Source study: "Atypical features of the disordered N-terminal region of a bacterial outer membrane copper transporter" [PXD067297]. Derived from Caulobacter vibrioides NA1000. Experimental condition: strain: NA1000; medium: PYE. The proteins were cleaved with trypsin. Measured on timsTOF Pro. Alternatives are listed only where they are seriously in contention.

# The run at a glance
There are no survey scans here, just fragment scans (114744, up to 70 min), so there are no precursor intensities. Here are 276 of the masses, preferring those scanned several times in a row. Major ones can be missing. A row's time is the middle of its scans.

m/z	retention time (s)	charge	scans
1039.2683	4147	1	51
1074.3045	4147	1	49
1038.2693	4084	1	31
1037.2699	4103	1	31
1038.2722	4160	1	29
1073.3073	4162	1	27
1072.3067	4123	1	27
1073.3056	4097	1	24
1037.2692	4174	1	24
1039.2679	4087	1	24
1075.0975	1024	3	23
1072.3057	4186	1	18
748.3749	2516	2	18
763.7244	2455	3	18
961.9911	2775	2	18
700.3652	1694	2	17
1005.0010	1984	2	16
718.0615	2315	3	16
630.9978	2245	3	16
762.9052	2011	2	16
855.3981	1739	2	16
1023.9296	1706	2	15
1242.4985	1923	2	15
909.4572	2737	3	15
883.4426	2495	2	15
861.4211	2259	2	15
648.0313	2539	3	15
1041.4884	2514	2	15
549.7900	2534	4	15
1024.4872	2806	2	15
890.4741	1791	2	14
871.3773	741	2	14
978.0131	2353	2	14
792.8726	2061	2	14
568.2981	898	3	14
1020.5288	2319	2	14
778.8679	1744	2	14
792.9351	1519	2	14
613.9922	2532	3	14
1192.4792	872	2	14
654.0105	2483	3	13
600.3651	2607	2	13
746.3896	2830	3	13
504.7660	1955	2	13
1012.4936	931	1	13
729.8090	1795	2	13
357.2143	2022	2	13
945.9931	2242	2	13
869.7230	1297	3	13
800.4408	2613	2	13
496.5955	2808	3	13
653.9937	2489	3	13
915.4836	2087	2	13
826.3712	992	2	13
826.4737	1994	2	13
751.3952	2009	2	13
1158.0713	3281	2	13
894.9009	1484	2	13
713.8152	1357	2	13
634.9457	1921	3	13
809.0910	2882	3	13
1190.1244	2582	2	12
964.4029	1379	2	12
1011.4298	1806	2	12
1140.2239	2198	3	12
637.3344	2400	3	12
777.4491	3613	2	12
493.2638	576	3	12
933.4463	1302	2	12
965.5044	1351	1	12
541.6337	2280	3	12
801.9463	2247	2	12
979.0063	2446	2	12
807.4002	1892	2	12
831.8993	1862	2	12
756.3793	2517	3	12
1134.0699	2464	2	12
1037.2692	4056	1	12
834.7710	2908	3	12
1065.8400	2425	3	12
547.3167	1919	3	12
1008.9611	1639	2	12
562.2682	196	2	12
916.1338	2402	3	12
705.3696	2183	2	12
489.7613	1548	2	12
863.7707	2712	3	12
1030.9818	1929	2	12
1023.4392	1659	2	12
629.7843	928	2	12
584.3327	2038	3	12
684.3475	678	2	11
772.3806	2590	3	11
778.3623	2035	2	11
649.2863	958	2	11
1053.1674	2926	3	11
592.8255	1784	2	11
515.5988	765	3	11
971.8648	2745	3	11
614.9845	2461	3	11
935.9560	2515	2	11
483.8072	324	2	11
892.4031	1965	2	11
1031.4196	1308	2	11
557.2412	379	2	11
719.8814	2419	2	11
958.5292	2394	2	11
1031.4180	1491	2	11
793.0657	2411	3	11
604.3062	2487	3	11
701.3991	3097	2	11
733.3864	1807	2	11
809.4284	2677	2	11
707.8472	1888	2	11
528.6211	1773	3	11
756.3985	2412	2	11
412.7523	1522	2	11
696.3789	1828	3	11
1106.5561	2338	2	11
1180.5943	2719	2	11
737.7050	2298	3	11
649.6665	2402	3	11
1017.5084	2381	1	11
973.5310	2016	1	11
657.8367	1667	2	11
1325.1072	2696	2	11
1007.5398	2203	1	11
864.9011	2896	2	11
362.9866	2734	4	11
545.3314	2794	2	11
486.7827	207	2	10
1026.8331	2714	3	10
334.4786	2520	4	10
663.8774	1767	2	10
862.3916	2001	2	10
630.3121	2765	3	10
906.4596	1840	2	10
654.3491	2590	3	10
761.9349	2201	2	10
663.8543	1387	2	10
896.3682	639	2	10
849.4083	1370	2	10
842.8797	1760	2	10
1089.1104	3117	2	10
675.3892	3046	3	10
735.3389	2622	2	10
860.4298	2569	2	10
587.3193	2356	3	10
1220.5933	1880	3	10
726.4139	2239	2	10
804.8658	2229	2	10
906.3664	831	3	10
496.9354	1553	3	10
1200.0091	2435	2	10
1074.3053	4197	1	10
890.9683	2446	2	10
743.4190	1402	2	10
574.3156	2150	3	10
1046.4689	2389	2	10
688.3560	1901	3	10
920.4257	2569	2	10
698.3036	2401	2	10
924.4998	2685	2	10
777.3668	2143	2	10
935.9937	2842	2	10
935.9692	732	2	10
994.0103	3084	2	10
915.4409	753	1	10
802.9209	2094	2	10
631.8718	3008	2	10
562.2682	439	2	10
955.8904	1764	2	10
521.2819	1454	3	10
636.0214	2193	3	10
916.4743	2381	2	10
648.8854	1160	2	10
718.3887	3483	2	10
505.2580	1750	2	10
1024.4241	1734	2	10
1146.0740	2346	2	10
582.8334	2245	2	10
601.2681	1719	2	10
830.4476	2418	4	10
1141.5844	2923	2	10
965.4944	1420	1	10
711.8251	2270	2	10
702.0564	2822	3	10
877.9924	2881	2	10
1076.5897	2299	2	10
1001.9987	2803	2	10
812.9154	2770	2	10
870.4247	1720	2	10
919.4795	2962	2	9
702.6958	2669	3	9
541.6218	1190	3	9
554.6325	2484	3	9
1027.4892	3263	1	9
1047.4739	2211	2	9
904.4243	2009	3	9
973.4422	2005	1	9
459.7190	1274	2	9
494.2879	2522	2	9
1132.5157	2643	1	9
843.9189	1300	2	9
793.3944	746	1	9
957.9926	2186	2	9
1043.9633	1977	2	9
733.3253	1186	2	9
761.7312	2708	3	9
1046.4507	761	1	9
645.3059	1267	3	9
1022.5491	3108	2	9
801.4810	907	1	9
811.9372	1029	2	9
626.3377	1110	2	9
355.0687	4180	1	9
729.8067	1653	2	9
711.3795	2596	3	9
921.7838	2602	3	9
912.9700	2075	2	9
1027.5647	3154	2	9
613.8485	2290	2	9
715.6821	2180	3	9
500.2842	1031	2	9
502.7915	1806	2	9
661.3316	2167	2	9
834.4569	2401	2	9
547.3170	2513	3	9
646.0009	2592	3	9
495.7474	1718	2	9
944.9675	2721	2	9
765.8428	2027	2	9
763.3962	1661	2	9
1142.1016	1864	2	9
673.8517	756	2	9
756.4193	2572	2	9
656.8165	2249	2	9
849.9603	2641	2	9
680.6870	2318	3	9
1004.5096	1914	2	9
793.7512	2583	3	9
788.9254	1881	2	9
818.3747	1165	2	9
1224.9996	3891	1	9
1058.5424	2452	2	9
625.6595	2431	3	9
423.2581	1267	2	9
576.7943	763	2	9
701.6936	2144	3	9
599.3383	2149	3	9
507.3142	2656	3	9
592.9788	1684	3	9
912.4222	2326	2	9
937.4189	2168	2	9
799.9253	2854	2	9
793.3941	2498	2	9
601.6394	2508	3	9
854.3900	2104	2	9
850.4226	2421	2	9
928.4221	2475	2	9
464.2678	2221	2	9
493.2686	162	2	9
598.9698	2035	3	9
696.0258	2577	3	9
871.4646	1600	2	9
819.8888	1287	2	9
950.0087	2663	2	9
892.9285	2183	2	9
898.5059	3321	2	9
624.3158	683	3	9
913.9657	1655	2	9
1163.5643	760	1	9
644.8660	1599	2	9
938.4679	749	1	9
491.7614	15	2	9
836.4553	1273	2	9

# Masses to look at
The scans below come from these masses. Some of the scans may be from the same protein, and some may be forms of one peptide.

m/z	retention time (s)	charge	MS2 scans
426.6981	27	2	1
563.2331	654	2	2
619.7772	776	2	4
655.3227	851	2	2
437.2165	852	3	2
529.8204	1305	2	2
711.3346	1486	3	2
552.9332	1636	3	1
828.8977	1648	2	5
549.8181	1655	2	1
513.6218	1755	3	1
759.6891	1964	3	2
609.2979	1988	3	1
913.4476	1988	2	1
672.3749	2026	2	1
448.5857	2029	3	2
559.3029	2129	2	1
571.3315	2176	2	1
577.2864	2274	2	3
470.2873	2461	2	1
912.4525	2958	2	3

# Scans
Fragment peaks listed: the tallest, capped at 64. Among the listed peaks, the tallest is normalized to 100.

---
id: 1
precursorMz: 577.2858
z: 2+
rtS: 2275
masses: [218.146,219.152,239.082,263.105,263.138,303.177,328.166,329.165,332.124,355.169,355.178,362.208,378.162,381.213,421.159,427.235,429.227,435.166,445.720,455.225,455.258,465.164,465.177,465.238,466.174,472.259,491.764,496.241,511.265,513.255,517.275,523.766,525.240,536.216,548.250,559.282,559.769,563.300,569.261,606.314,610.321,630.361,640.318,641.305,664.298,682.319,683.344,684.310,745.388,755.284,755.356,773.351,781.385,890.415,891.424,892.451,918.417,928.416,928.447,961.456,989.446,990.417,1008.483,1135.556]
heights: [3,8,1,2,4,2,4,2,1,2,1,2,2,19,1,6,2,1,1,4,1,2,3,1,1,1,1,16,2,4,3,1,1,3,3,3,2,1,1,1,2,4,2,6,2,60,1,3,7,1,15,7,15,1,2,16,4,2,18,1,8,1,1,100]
What it could be:
- QPFVWDYAK - very strong, 99%
Source protein: Alkaline phosphatase (CCNA_02545, A0A0H3CCE1)
Matched peaks:
y2: 218.146
y3: 381.213
y4: 496.241
y5: 682.319
y6: 781.385
y7: 928.447
y8++: 513.255
b4: 472.259
b6: 773.351
y5-H2O: 664.298
y8-NH3: 1008.483
b3-H2O: 355.178
b4-NH3: 455.225
b5-H2O: 640.318
b5-NH3: 641.305
b6-H2O: 755.356
b7-H2O: 918.417
b8-H2O: 989.446
b8-NH3: 990.417
int WDY: 465.177
int WDYA: 536.216
int FVWD: 548.250

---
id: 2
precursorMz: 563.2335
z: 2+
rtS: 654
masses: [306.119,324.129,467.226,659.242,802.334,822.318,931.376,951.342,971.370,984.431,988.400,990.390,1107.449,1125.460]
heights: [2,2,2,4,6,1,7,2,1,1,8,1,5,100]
What it could be:
- HGEGYDYER - very strong, 99%
Source protein: Alkaline phosphatase (CCNA_02545, A0A0H3CCE1)
Matched peaks:
y3: 467.226
y6: 802.334
y7: 931.376
y8: 988.400
b3: 324.129
b6: 659.242
b8: 951.342
y8-NH3: 971.370
b3-H2O: 306.119
precursor: 1125.460

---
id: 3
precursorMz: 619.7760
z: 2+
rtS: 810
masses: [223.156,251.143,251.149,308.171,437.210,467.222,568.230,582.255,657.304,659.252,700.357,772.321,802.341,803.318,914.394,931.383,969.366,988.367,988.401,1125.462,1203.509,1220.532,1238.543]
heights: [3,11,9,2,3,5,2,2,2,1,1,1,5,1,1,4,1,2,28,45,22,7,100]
Compared with scan 2, the neutral mass is about 113.08 Da heavier. The peaks in common include that scan's y3, y6, y7 and y8. Shifted by that mass: scan 2's b3 to 437.210 (b4 here), b6 to 772.321 (b7 here).
What it could be:
- LHGEGYDYER - very strong, 99%
Source protein: Alkaline phosphatase (CCNA_02545, A0A0H3CCE1)
Matched peaks:
y3: 467.222
y4: 582.255
y6: 802.341
y7: 931.383
y8: 988.401
y9: 1125.462
b2: 251.149
b3: 308.171
b4: 437.210
b6: 657.304
b7: 772.321
a2: 223.156
precursor: 1238.543

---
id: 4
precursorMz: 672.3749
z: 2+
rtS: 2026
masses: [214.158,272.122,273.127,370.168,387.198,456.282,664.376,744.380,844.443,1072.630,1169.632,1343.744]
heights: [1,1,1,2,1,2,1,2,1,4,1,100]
What it could be:
- VGDIVVAFRPDR - strong, 90%
Source protein: Alkaline phosphatase (CCNA_02545, A0A0H3CCE1)
Matched peaks:
y3: 387.198
y9: 1072.630
b3: 272.122
b11: 1169.632
y3-NH3: 370.168
y6-NH3: 744.380
precursor: 1343.744

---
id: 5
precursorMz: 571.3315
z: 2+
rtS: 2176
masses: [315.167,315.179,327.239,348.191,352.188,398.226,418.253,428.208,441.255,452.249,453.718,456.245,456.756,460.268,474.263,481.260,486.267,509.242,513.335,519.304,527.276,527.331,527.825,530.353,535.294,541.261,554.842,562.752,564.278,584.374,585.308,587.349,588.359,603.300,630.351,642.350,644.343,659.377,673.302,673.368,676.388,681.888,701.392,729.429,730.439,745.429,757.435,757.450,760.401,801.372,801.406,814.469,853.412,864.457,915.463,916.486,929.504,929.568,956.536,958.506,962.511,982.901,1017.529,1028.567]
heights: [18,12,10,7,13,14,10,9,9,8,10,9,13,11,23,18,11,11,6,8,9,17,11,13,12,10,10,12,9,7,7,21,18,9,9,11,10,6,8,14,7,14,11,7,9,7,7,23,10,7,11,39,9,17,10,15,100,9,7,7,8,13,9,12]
What it could be:
- LVDGGLLAVER - very strong, 99%
Source protein: ArsR-family transcriptional regulator (CCNA_03166, A0A0H3CCF6)
Matched peaks:
y4: 474.263
y5: 587.349
y7: 757.450
y8: 814.469
y9: 929.504
y10: 1028.567
y9-H2O++: 456.245

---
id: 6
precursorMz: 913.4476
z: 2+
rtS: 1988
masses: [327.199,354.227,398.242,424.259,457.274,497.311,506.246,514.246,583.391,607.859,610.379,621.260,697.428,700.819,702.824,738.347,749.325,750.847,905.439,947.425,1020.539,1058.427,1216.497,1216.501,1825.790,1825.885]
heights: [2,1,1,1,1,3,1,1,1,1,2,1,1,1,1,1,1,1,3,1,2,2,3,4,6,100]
What it could be:
- GGVLVALSADHGGADMAER - strong, 90%
Source protein: Alkaline phosphatase (CCNA_02545, A0A0H3CCE1)
Matched peaks:
y4: 506.246
y5: 621.260
y7: 749.325
y10: 1058.427
y12: 1216.501
y14++: 700.819
b4: 327.199
b6: 497.311
b8: 697.428
b11: 1020.539
precursor: 1825.885

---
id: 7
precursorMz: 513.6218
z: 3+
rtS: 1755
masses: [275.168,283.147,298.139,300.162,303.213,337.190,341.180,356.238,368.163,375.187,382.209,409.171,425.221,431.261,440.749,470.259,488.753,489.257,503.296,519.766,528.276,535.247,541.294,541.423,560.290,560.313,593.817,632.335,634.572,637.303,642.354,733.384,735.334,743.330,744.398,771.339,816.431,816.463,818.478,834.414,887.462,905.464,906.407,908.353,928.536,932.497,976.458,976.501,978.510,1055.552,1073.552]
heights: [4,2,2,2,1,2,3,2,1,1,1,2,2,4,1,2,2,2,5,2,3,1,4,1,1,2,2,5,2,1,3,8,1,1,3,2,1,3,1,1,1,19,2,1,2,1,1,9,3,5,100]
What it could be:
- AALPIPAATTEAEKR - very strong, 99%
Source protein: Alkaline phosphatase (CCNA_02545, A0A0H3CCE1)
Matched peaks:
y2: 303.213
y4: 503.296
y5: 632.335
y6: 733.384
y8: 905.464
y9: 976.501
y9++: 488.753
y10: 1073.552
y11++: 593.817
y12++: 642.354
y7-H2O: 816.431
y8-H2O: 887.462
y10-H2O: 1055.552
y10-H2O++: 528.276
int PAAT: 341.180

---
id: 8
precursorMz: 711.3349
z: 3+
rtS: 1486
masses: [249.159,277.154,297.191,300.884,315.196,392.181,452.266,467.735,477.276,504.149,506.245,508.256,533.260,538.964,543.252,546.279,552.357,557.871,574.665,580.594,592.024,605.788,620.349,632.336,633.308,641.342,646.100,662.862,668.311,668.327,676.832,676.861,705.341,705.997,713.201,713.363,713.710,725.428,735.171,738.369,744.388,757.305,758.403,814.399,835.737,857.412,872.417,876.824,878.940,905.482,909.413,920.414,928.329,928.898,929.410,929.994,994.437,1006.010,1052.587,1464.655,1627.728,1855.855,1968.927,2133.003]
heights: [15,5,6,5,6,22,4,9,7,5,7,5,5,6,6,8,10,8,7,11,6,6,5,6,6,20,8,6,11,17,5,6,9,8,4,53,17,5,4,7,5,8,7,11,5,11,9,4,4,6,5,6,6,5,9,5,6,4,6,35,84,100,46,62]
What it could be:
- YLDLYEEDGREEPAHPAK - very strong, 99%
Source protein: DUF2199 domain-containing protein (CCNA_03290, A0A0H3CBZ4)
Matched peaks:
y4: 452.266
y6: 620.349
y10++: 546.279
y12++: 668.311
y13: 1464.655
y14: 1627.728
y16: 1855.855
y17: 1968.927
b2: 277.154
b3: 392.181
b5: 668.327
b15++: 909.413
y3-H2O: 297.191
a2: 249.159
precursor-H2O+++: 705.341

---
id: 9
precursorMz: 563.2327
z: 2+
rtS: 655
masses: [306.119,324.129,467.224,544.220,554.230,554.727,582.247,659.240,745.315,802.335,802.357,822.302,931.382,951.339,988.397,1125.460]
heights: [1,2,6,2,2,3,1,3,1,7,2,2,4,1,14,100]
The same precursor as scan 2 and at about the same time. Recurring here: scan 2's b3, b6, b8, y3, y6, y7 and y8.
What it could be:
- HGEGYDYER - very strong, 99%
Source protein: Alkaline phosphatase (CCNA_02545, A0A0H3CCE1)
Matched peaks:
y3: 467.224
y4: 582.247
y5: 745.315
y6: 802.335
y7: 931.382
y8: 988.397
b3: 324.129
b6: 659.240
b7: 822.302
b8: 951.339
b3-H2O: 306.119
precursor-H2O++: 554.230
precursor: 1125.460
precursor-H2O++ M+1: 554.727

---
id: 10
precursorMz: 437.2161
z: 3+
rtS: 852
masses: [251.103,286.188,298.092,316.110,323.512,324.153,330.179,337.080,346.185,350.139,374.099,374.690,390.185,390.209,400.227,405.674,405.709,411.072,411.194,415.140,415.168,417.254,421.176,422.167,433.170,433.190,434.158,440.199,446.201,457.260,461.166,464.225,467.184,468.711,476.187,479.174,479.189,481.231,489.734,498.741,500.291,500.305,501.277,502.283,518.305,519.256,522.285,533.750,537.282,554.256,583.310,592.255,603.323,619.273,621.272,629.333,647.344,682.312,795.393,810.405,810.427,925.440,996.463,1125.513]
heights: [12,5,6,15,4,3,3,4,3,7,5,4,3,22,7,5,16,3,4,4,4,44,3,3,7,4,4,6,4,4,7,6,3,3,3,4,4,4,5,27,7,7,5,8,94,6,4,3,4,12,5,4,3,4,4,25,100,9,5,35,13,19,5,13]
What it could be:
- ALEADYETGGRK - very strong, 99%
Source protein: Alkaline phosphatase (CCNA_02545, A0A0H3CCE1)
Matched peaks:
y4: 417.254
y5: 518.305
y6: 647.344
y7: 810.405
y7++: 405.709
y8: 925.440
y9: 996.463
y9++: 498.741
y10: 1125.513
y2-NH3: 286.188
y4-NH3: 400.227
y5-H2O: 500.291
y5-NH3: 501.277
y6-H2O: 629.333
y9-H2O++: 489.734
y10-H2O++: 554.256
int EAD: 316.110
int EADY: 479.174

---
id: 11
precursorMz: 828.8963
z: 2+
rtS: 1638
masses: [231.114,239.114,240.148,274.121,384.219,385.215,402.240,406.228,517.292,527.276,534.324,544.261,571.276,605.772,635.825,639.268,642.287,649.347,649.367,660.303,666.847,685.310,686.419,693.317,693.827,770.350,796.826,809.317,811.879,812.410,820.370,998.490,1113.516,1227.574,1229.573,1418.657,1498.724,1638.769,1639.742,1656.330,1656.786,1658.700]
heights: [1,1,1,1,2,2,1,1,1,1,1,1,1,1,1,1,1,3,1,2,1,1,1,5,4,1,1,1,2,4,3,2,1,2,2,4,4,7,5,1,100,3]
What it could be:
- TGISANDWYDKTTGK - very strong, 99%
Source protein: Alkaline phosphatase (CCNA_02545, A0A0H3CCE1)
Matched peaks:
y4: 406.228
y5: 534.324
y6: 649.347
y7: 812.410
y8: 998.490
y9: 1113.516
y12++: 693.317
y5-NH3: 517.292
y10-NH3++: 605.772
precursor: 1656.786

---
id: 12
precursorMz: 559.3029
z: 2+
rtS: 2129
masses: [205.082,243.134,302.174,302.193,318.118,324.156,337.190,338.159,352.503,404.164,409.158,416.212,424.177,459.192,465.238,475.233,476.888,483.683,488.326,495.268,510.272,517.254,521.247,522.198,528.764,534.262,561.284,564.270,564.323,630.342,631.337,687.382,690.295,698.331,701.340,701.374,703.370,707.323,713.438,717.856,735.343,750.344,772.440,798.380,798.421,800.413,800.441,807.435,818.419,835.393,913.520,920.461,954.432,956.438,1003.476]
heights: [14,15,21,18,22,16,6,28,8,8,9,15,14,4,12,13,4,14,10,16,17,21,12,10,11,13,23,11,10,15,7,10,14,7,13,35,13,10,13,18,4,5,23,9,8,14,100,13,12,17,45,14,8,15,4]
What it could be:
- HHEILAVLEG - very strong, 99%
Source protein: DUF2199 domain-containing protein (CCNA_03290, A0A0H3CBZ4)
Matched peaks:
y2: 205.082
b3: 404.164
b4: 517.254
b5: 630.342
b6: 701.374
b7: 800.441
b8: 913.520

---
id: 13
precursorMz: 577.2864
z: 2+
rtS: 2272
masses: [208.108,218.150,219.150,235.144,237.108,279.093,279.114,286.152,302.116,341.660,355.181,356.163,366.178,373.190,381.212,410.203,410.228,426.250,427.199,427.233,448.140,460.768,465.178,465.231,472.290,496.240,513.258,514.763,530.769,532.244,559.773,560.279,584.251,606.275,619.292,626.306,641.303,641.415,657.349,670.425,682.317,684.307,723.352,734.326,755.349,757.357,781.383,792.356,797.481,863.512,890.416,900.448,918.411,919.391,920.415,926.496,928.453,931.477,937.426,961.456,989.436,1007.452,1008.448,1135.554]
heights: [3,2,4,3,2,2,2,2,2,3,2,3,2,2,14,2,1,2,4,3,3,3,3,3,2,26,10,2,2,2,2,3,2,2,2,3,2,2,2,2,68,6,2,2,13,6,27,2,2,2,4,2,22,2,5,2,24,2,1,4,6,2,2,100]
The same precursor as scan 1 and at about the same time. Recurring here: scan 1's y2, y3, y4, y5, y6, y7 and y8++.
What it could be:
- QPFVWDYAK - very strong, 99%
Source protein: Alkaline phosphatase (CCNA_02545, A0A0H3CCE1)
Matched peaks:
y2: 218.150
y3: 381.212
y4: 496.240
y5: 682.317
y5++: 341.660
y6: 781.383
y7: 928.453
y8++: 513.258
b3: 373.190
b8: 1007.452
b2-H2O: 208.108
b3-H2O: 355.181
b3-NH3: 356.163
b5-NH3: 641.303
b6-H2O: 755.349
b7-H2O: 918.411
b7-NH3: 919.391
b8-H2O: 989.436
int VW: 286.152
int WDY: 465.178
b8 M+1: 1008.448

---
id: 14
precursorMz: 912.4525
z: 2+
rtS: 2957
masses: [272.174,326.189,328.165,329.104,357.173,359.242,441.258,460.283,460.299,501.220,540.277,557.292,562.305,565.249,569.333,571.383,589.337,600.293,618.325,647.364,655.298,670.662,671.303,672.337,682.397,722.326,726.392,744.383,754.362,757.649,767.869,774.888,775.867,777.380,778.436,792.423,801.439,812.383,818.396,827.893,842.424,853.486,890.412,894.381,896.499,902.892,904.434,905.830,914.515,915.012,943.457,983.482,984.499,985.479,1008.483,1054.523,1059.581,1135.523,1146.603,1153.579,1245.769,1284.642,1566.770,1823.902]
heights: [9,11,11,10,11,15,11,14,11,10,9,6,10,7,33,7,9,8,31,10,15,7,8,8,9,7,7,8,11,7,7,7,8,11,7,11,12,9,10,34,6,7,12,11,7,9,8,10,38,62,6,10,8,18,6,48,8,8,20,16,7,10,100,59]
What it could be:
- AVSPANMVATTYGDWLK - strong, 90%
Source protein: Alkaline phosphatase (CCNA_02545, A0A0H3CCE1)
Matched peaks:
y5: 618.325
y8: 983.482
y9: 1054.523
y10: 1153.579
y11: 1284.642
y14: 1566.770
b6: 540.277
y14-H2O++: 774.888
y15-H2O++: 818.396
precursor: 1823.902

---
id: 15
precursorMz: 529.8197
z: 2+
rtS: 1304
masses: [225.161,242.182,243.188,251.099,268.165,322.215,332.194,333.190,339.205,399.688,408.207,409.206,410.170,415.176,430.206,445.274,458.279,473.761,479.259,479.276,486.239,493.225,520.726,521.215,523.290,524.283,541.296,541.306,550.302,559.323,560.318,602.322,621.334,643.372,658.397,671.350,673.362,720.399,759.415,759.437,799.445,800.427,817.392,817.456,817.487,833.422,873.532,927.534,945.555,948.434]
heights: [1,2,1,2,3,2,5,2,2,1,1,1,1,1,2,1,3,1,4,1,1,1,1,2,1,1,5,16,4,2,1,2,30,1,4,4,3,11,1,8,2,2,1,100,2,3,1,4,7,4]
What it could be:
- LKPVAAFNAK - very strong, 99%
Source protein: Alkaline phosphatase (CCNA_02545, A0A0H3CCE1)
Matched peaks:
y3: 332.194
y4: 479.259
y5: 550.302
y6: 621.334
y7: 720.399
y8: 817.456
y9: 945.555
b2: 242.182
y8-NH3: 800.427
b2-NH3: 225.161
b3-NH3: 322.215
int PVA: 268.165
int PVAA: 339.205

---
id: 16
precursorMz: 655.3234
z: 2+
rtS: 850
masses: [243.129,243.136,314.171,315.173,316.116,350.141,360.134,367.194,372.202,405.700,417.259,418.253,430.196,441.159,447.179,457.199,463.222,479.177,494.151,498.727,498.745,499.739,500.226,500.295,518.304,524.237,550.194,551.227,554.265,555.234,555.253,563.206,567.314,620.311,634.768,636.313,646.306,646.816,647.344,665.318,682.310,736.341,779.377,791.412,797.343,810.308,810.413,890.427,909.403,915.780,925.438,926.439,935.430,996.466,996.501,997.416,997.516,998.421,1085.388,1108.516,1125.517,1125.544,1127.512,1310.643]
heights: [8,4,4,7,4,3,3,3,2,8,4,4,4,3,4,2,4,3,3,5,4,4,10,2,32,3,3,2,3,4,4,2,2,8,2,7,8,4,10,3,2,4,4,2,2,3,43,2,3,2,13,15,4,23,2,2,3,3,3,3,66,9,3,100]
Same neutral mass as scan 10, at another charge and at about the same time. Shared peaks include that scan's y4, y5, y6, y7, y8, y9, y9++ and y10.
What it could be:
- ALEADYETGGRK - very strong, 99%
Source protein: Alkaline phosphatase (CCNA_02545, A0A0H3CCE1)
Matched peaks:
y4: 417.259
y5: 518.304
y6: 647.344
y7: 810.413
y8: 925.438
y8++: 463.222
y9: 996.466
y9++: 498.745
y10: 1125.517
b3: 314.171
b5: 500.226
y5-H2O: 500.295
y6-H2O++: 315.173
y10-H2O++: 554.265
b4-H2O: 367.194
precursor-H2O++: 646.306
precursor-NH3++: 646.816
int EAD: 316.116
int EADY: 479.177
y8 M+1: 926.439

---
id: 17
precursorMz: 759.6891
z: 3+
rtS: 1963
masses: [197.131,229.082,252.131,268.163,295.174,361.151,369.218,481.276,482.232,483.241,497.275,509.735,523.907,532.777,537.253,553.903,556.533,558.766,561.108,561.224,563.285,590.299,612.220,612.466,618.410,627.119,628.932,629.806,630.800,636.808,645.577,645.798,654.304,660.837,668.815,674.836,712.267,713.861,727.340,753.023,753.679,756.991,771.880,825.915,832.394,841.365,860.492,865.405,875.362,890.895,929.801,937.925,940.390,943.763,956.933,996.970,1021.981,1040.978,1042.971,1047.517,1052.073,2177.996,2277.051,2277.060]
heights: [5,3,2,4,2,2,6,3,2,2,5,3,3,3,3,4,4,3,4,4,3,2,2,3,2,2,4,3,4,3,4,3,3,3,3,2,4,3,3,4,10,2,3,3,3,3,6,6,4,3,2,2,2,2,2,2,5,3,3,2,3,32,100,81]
What it could be:
- VPATAGPTYVSTHGSPWDYDR - strong, 90%
Source protein: Alkaline phosphatase (CCNA_02545, A0A0H3CCE1)
Matched peaks:
y15++: 890.895
y19++: 1040.978
y20: 2177.996
b2: 197.131
b3: 268.163
b4: 369.218
b6: 497.275
b15++: 713.861
b20-H2O++: 1042.971
precursor-H2O+++: 753.679
precursor: 2277.060

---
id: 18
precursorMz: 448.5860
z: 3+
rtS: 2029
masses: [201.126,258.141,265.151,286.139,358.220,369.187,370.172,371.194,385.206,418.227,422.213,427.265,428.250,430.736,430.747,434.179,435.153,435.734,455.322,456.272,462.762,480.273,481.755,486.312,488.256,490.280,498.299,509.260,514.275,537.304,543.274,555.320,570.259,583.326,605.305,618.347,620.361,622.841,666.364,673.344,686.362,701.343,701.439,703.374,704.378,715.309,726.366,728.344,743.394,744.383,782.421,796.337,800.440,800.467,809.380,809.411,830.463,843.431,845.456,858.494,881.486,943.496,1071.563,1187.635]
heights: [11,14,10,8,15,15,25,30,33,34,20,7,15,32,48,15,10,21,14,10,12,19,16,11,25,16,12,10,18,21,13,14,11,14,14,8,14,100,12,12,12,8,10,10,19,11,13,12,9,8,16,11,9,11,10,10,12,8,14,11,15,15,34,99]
What it could be:
- VGDIVVAFRPDR - strong, 90%
Source protein: Alkaline phosphatase (CCNA_02545, A0A0H3CCE1)
Matched peaks:
y7++: 430.736
y8++: 480.273
y10: 1187.635
y11++: 622.841
b4: 385.206
y3-H2O: 369.187
y3-NH3: 370.172
y5-NH3: 673.344
y6-H2O: 743.394
y6-NH3: 744.383
y7-NH3: 843.431
int GDI: 286.139

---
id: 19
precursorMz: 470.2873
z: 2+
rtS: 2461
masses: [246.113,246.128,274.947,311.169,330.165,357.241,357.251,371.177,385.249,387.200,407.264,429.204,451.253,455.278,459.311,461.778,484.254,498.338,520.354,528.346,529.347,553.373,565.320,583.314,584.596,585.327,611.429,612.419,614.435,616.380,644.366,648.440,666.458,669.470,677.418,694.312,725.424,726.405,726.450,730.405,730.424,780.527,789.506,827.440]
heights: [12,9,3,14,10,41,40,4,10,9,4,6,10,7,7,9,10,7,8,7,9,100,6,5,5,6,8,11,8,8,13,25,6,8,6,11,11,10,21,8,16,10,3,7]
What it could be:
- C(+57.02)ILPVPLK - very strong, 98%
Source protein: DUF2199 domain-containing protein (CCNA_03290, A0A0H3CBZ4)
Matched peaks:
y3: 357.251
y5: 553.373
y6: 666.458
b4: 484.254
b5-H2O: 565.320
a2: 246.128
precursor-NH3++: 461.778
int LPVP: 407.264
Likely interfering peptide: TIDLIIPR, charge 2, m/z 470.80; its peaks: b3 330.165, y4 498.338, y5 611.429, y6 726.450

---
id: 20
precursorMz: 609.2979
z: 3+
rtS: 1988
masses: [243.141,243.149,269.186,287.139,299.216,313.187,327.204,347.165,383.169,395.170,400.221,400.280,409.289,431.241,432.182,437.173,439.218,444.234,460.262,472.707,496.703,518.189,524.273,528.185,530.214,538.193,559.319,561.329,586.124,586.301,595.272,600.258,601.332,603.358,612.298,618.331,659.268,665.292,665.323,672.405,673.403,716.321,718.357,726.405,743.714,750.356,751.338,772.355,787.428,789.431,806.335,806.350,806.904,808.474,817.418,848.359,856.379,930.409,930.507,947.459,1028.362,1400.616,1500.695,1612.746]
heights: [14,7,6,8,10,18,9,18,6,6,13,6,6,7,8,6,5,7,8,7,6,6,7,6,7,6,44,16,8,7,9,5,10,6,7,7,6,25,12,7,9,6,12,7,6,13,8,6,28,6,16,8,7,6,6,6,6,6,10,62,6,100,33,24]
What it could be:
- GGVLVALSADHGGADMAER - strong, 90%
Source protein: Alkaline phosphatase (CCNA_02545, A0A0H3CCE1)
Matched peaks:
y8: 806.350
y13++: 665.292
y14: 1400.616
y15++: 750.356
y16: 1612.746
y16++: 806.904
b4: 327.204
y2-NH3: 287.139
y8-NH3++: 395.170
Likely interfering peptide: GGGVC(+57.02)DIVLGDR, charge 2, m/z 609.30; its peaks: y5 559.319, y6 672.405, y7 787.428, y8 947.459

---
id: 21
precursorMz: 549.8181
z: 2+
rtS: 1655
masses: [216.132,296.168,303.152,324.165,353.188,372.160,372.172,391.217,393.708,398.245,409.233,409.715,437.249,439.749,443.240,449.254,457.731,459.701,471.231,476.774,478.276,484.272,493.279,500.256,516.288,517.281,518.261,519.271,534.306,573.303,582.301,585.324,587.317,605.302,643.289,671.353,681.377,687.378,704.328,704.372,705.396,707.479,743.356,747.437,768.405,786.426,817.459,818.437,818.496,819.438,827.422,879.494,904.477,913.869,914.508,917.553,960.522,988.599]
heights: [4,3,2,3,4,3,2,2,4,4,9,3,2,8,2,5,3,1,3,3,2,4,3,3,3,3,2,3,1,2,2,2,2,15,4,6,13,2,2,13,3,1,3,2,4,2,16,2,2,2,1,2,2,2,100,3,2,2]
What it could be:
- LAPLVSHFSK - very strong, 99%
Source protein: CopY/TcrY family transcriptional repressor (CCNA_01712, A0A0H3C8M5)
Matched peaks:
y5: 605.302
y5++: 303.152
y6: 704.372
y7: 817.459
y7++: 409.233
y8: 914.508
y9++: 493.279
b9++: 476.774
y2-H2O: 216.132
y4-H2O: 500.256
y8-NH3++: 449.254
y9-H2O++: 484.272
int VSH: 324.165
int LVSH: 437.249
int PLVSH: 534.306
int PLVSHF: 681.377

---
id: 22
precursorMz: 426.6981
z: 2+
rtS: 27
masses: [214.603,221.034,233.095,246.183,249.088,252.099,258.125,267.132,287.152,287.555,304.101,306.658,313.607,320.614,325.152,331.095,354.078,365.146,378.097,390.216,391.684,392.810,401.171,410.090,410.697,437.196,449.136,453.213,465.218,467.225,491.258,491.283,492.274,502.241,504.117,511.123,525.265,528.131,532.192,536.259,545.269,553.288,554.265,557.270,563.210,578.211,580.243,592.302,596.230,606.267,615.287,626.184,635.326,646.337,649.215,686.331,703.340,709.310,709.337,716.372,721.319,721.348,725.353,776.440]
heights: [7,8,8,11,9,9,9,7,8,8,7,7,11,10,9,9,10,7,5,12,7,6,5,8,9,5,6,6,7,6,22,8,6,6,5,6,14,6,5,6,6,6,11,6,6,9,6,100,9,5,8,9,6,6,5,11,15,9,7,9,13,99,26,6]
What it could be:
- METTSQR - strong, 95%
Source protein: CopY/TcrY family transcriptional repressor (CCNA_01712, A0A0H3C8M5)
Matched peaks:
y3: 390.216
y4: 491.258
y5: 592.302
y6: 721.348
y6-H2O: 703.340
a2: 233.095

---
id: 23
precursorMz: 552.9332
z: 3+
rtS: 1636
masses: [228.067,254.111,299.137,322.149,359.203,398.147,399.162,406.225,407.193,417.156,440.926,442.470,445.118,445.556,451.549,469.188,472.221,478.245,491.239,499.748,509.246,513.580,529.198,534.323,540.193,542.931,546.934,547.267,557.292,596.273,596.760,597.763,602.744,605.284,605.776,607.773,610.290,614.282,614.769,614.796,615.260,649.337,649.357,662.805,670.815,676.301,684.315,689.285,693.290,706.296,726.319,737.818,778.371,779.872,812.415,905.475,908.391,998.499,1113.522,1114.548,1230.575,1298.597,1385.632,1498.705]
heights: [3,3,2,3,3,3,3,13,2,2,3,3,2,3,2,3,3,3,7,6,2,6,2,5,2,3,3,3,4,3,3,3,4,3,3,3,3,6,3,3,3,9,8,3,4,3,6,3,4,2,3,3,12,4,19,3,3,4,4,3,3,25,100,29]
Same neutral mass as scan 11, in a different charge state and at about the same time. Recurring here: scan 11's y4, y5, y6, y7, y8 and y9.
What it could be:
- TGISANDWYDKTTGK - very strong, 99%
Source protein: Alkaline phosphatase (CCNA_02545, A0A0H3CCE1)
Matched peaks:
y4: 406.225
y5: 534.323
y6: 649.357
y7: 812.415
y8: 998.499
y8++: 499.748
y9: 1113.522
y10++: 614.282
y11: 1298.597
y12: 1385.632
y13: 1498.705
y14++: 778.371
y8-NH3++: 491.239
y10-H2O++: 605.284
y10-NH3++: 605.776
y12-H2O++: 684.315
precursor-H2O+++: 546.934
precursor-NH3+++: 547.267
int YDK: 407.193

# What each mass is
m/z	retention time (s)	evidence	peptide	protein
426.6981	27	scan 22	METTSQR	CopY/TcrY family transcriptional repressor (A0A0H3C8M5)
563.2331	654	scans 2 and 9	HGEGYDYER	Alkaline phosphatase (A0A0H3CCE1)
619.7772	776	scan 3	LHGEGYDYER	Alkaline phosphatase (A0A0H3CCE1)
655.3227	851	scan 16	ALEADYETGGRK	Alkaline phosphatase (A0A0H3CCE1)
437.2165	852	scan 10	ALEADYETGGRK	Alkaline phosphatase (A0A0H3CCE1)
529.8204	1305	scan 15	LKPVAAFNAK	Alkaline phosphatase (A0A0H3CCE1)
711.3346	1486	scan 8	YLDLYEEDGREEPAHPAK	DUF2199 domain-containing protein (A0A0H3CBZ4)
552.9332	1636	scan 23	TGISANDWYDKTTGK	Alkaline phosphatase (A0A0H3CCE1)
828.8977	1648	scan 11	TGISANDWYDKTTGK	Alkaline phosphatase (A0A0H3CCE1)
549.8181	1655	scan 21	LAPLVSHFSK	CopY/TcrY family transcriptional repressor (A0A0H3C8M5)
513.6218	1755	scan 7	AALPIPAATTEAEKR	Alkaline phosphatase (A0A0H3CCE1)
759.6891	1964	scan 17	VPATAGPTYVSTHGSPWDYDR	Alkaline phosphatase (A0A0H3CCE1)
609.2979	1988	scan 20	GGVLVALSADHGGADMAER	Alkaline phosphatase (A0A0H3CCE1)
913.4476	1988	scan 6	GGVLVALSADHGGADMAER	Alkaline phosphatase (A0A0H3CCE1)
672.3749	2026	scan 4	VGDIVVAFRPDR	Alkaline phosphatase (A0A0H3CCE1)
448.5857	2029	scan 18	VGDIVVAFRPDR	Alkaline phosphatase (A0A0H3CCE1)
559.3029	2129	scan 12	HHEILAVLEG	DUF2199 domain-containing protein (A0A0H3CBZ4)
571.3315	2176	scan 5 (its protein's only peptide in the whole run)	LVDGGLLAVER	ArsR-family transcriptional regulator (A0A0H3CCF6) (rests on one peptide)
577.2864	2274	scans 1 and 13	QPFVWDYAK	Alkaline phosphatase (A0A0H3CCE1)
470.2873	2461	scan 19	C(+57.02)ILPVPLK	DUF2199 domain-containing protein (A0A0H3CBZ4)
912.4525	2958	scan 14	AVSPANMVATTYGDWLK	Alkaline phosphatase (A0A0H3CCE1)

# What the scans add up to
- Scans 1, 2, 3, 4, 6, 7, 9, 10, 11, 13, 14, 15, 16, 17, 18, 20 and 23: 11 peptides of Alkaline phosphatase (CCNA_02545, A0A0H3CCE1). These scans cover residues 87-101, 121-137, 189-198, 206-214, 231-242, 245-259, 338-366 and 471-503 of its 557 residues.
- Scans 8, 12 and 19: 3 peptides of DUF2199 domain-containing protein (CCNA_03290, A0A0H3CBZ4). These scans cover residues 50-57, 79-96 and 149-158 of its 158 residues.
- Scans 21 and 22: 2 peptides of CopY/TcrY family transcriptional repressor (CCNA_01712, A0A0H3C8M5). These scans cover residues 1-7 and 95-104 of its 127 residues.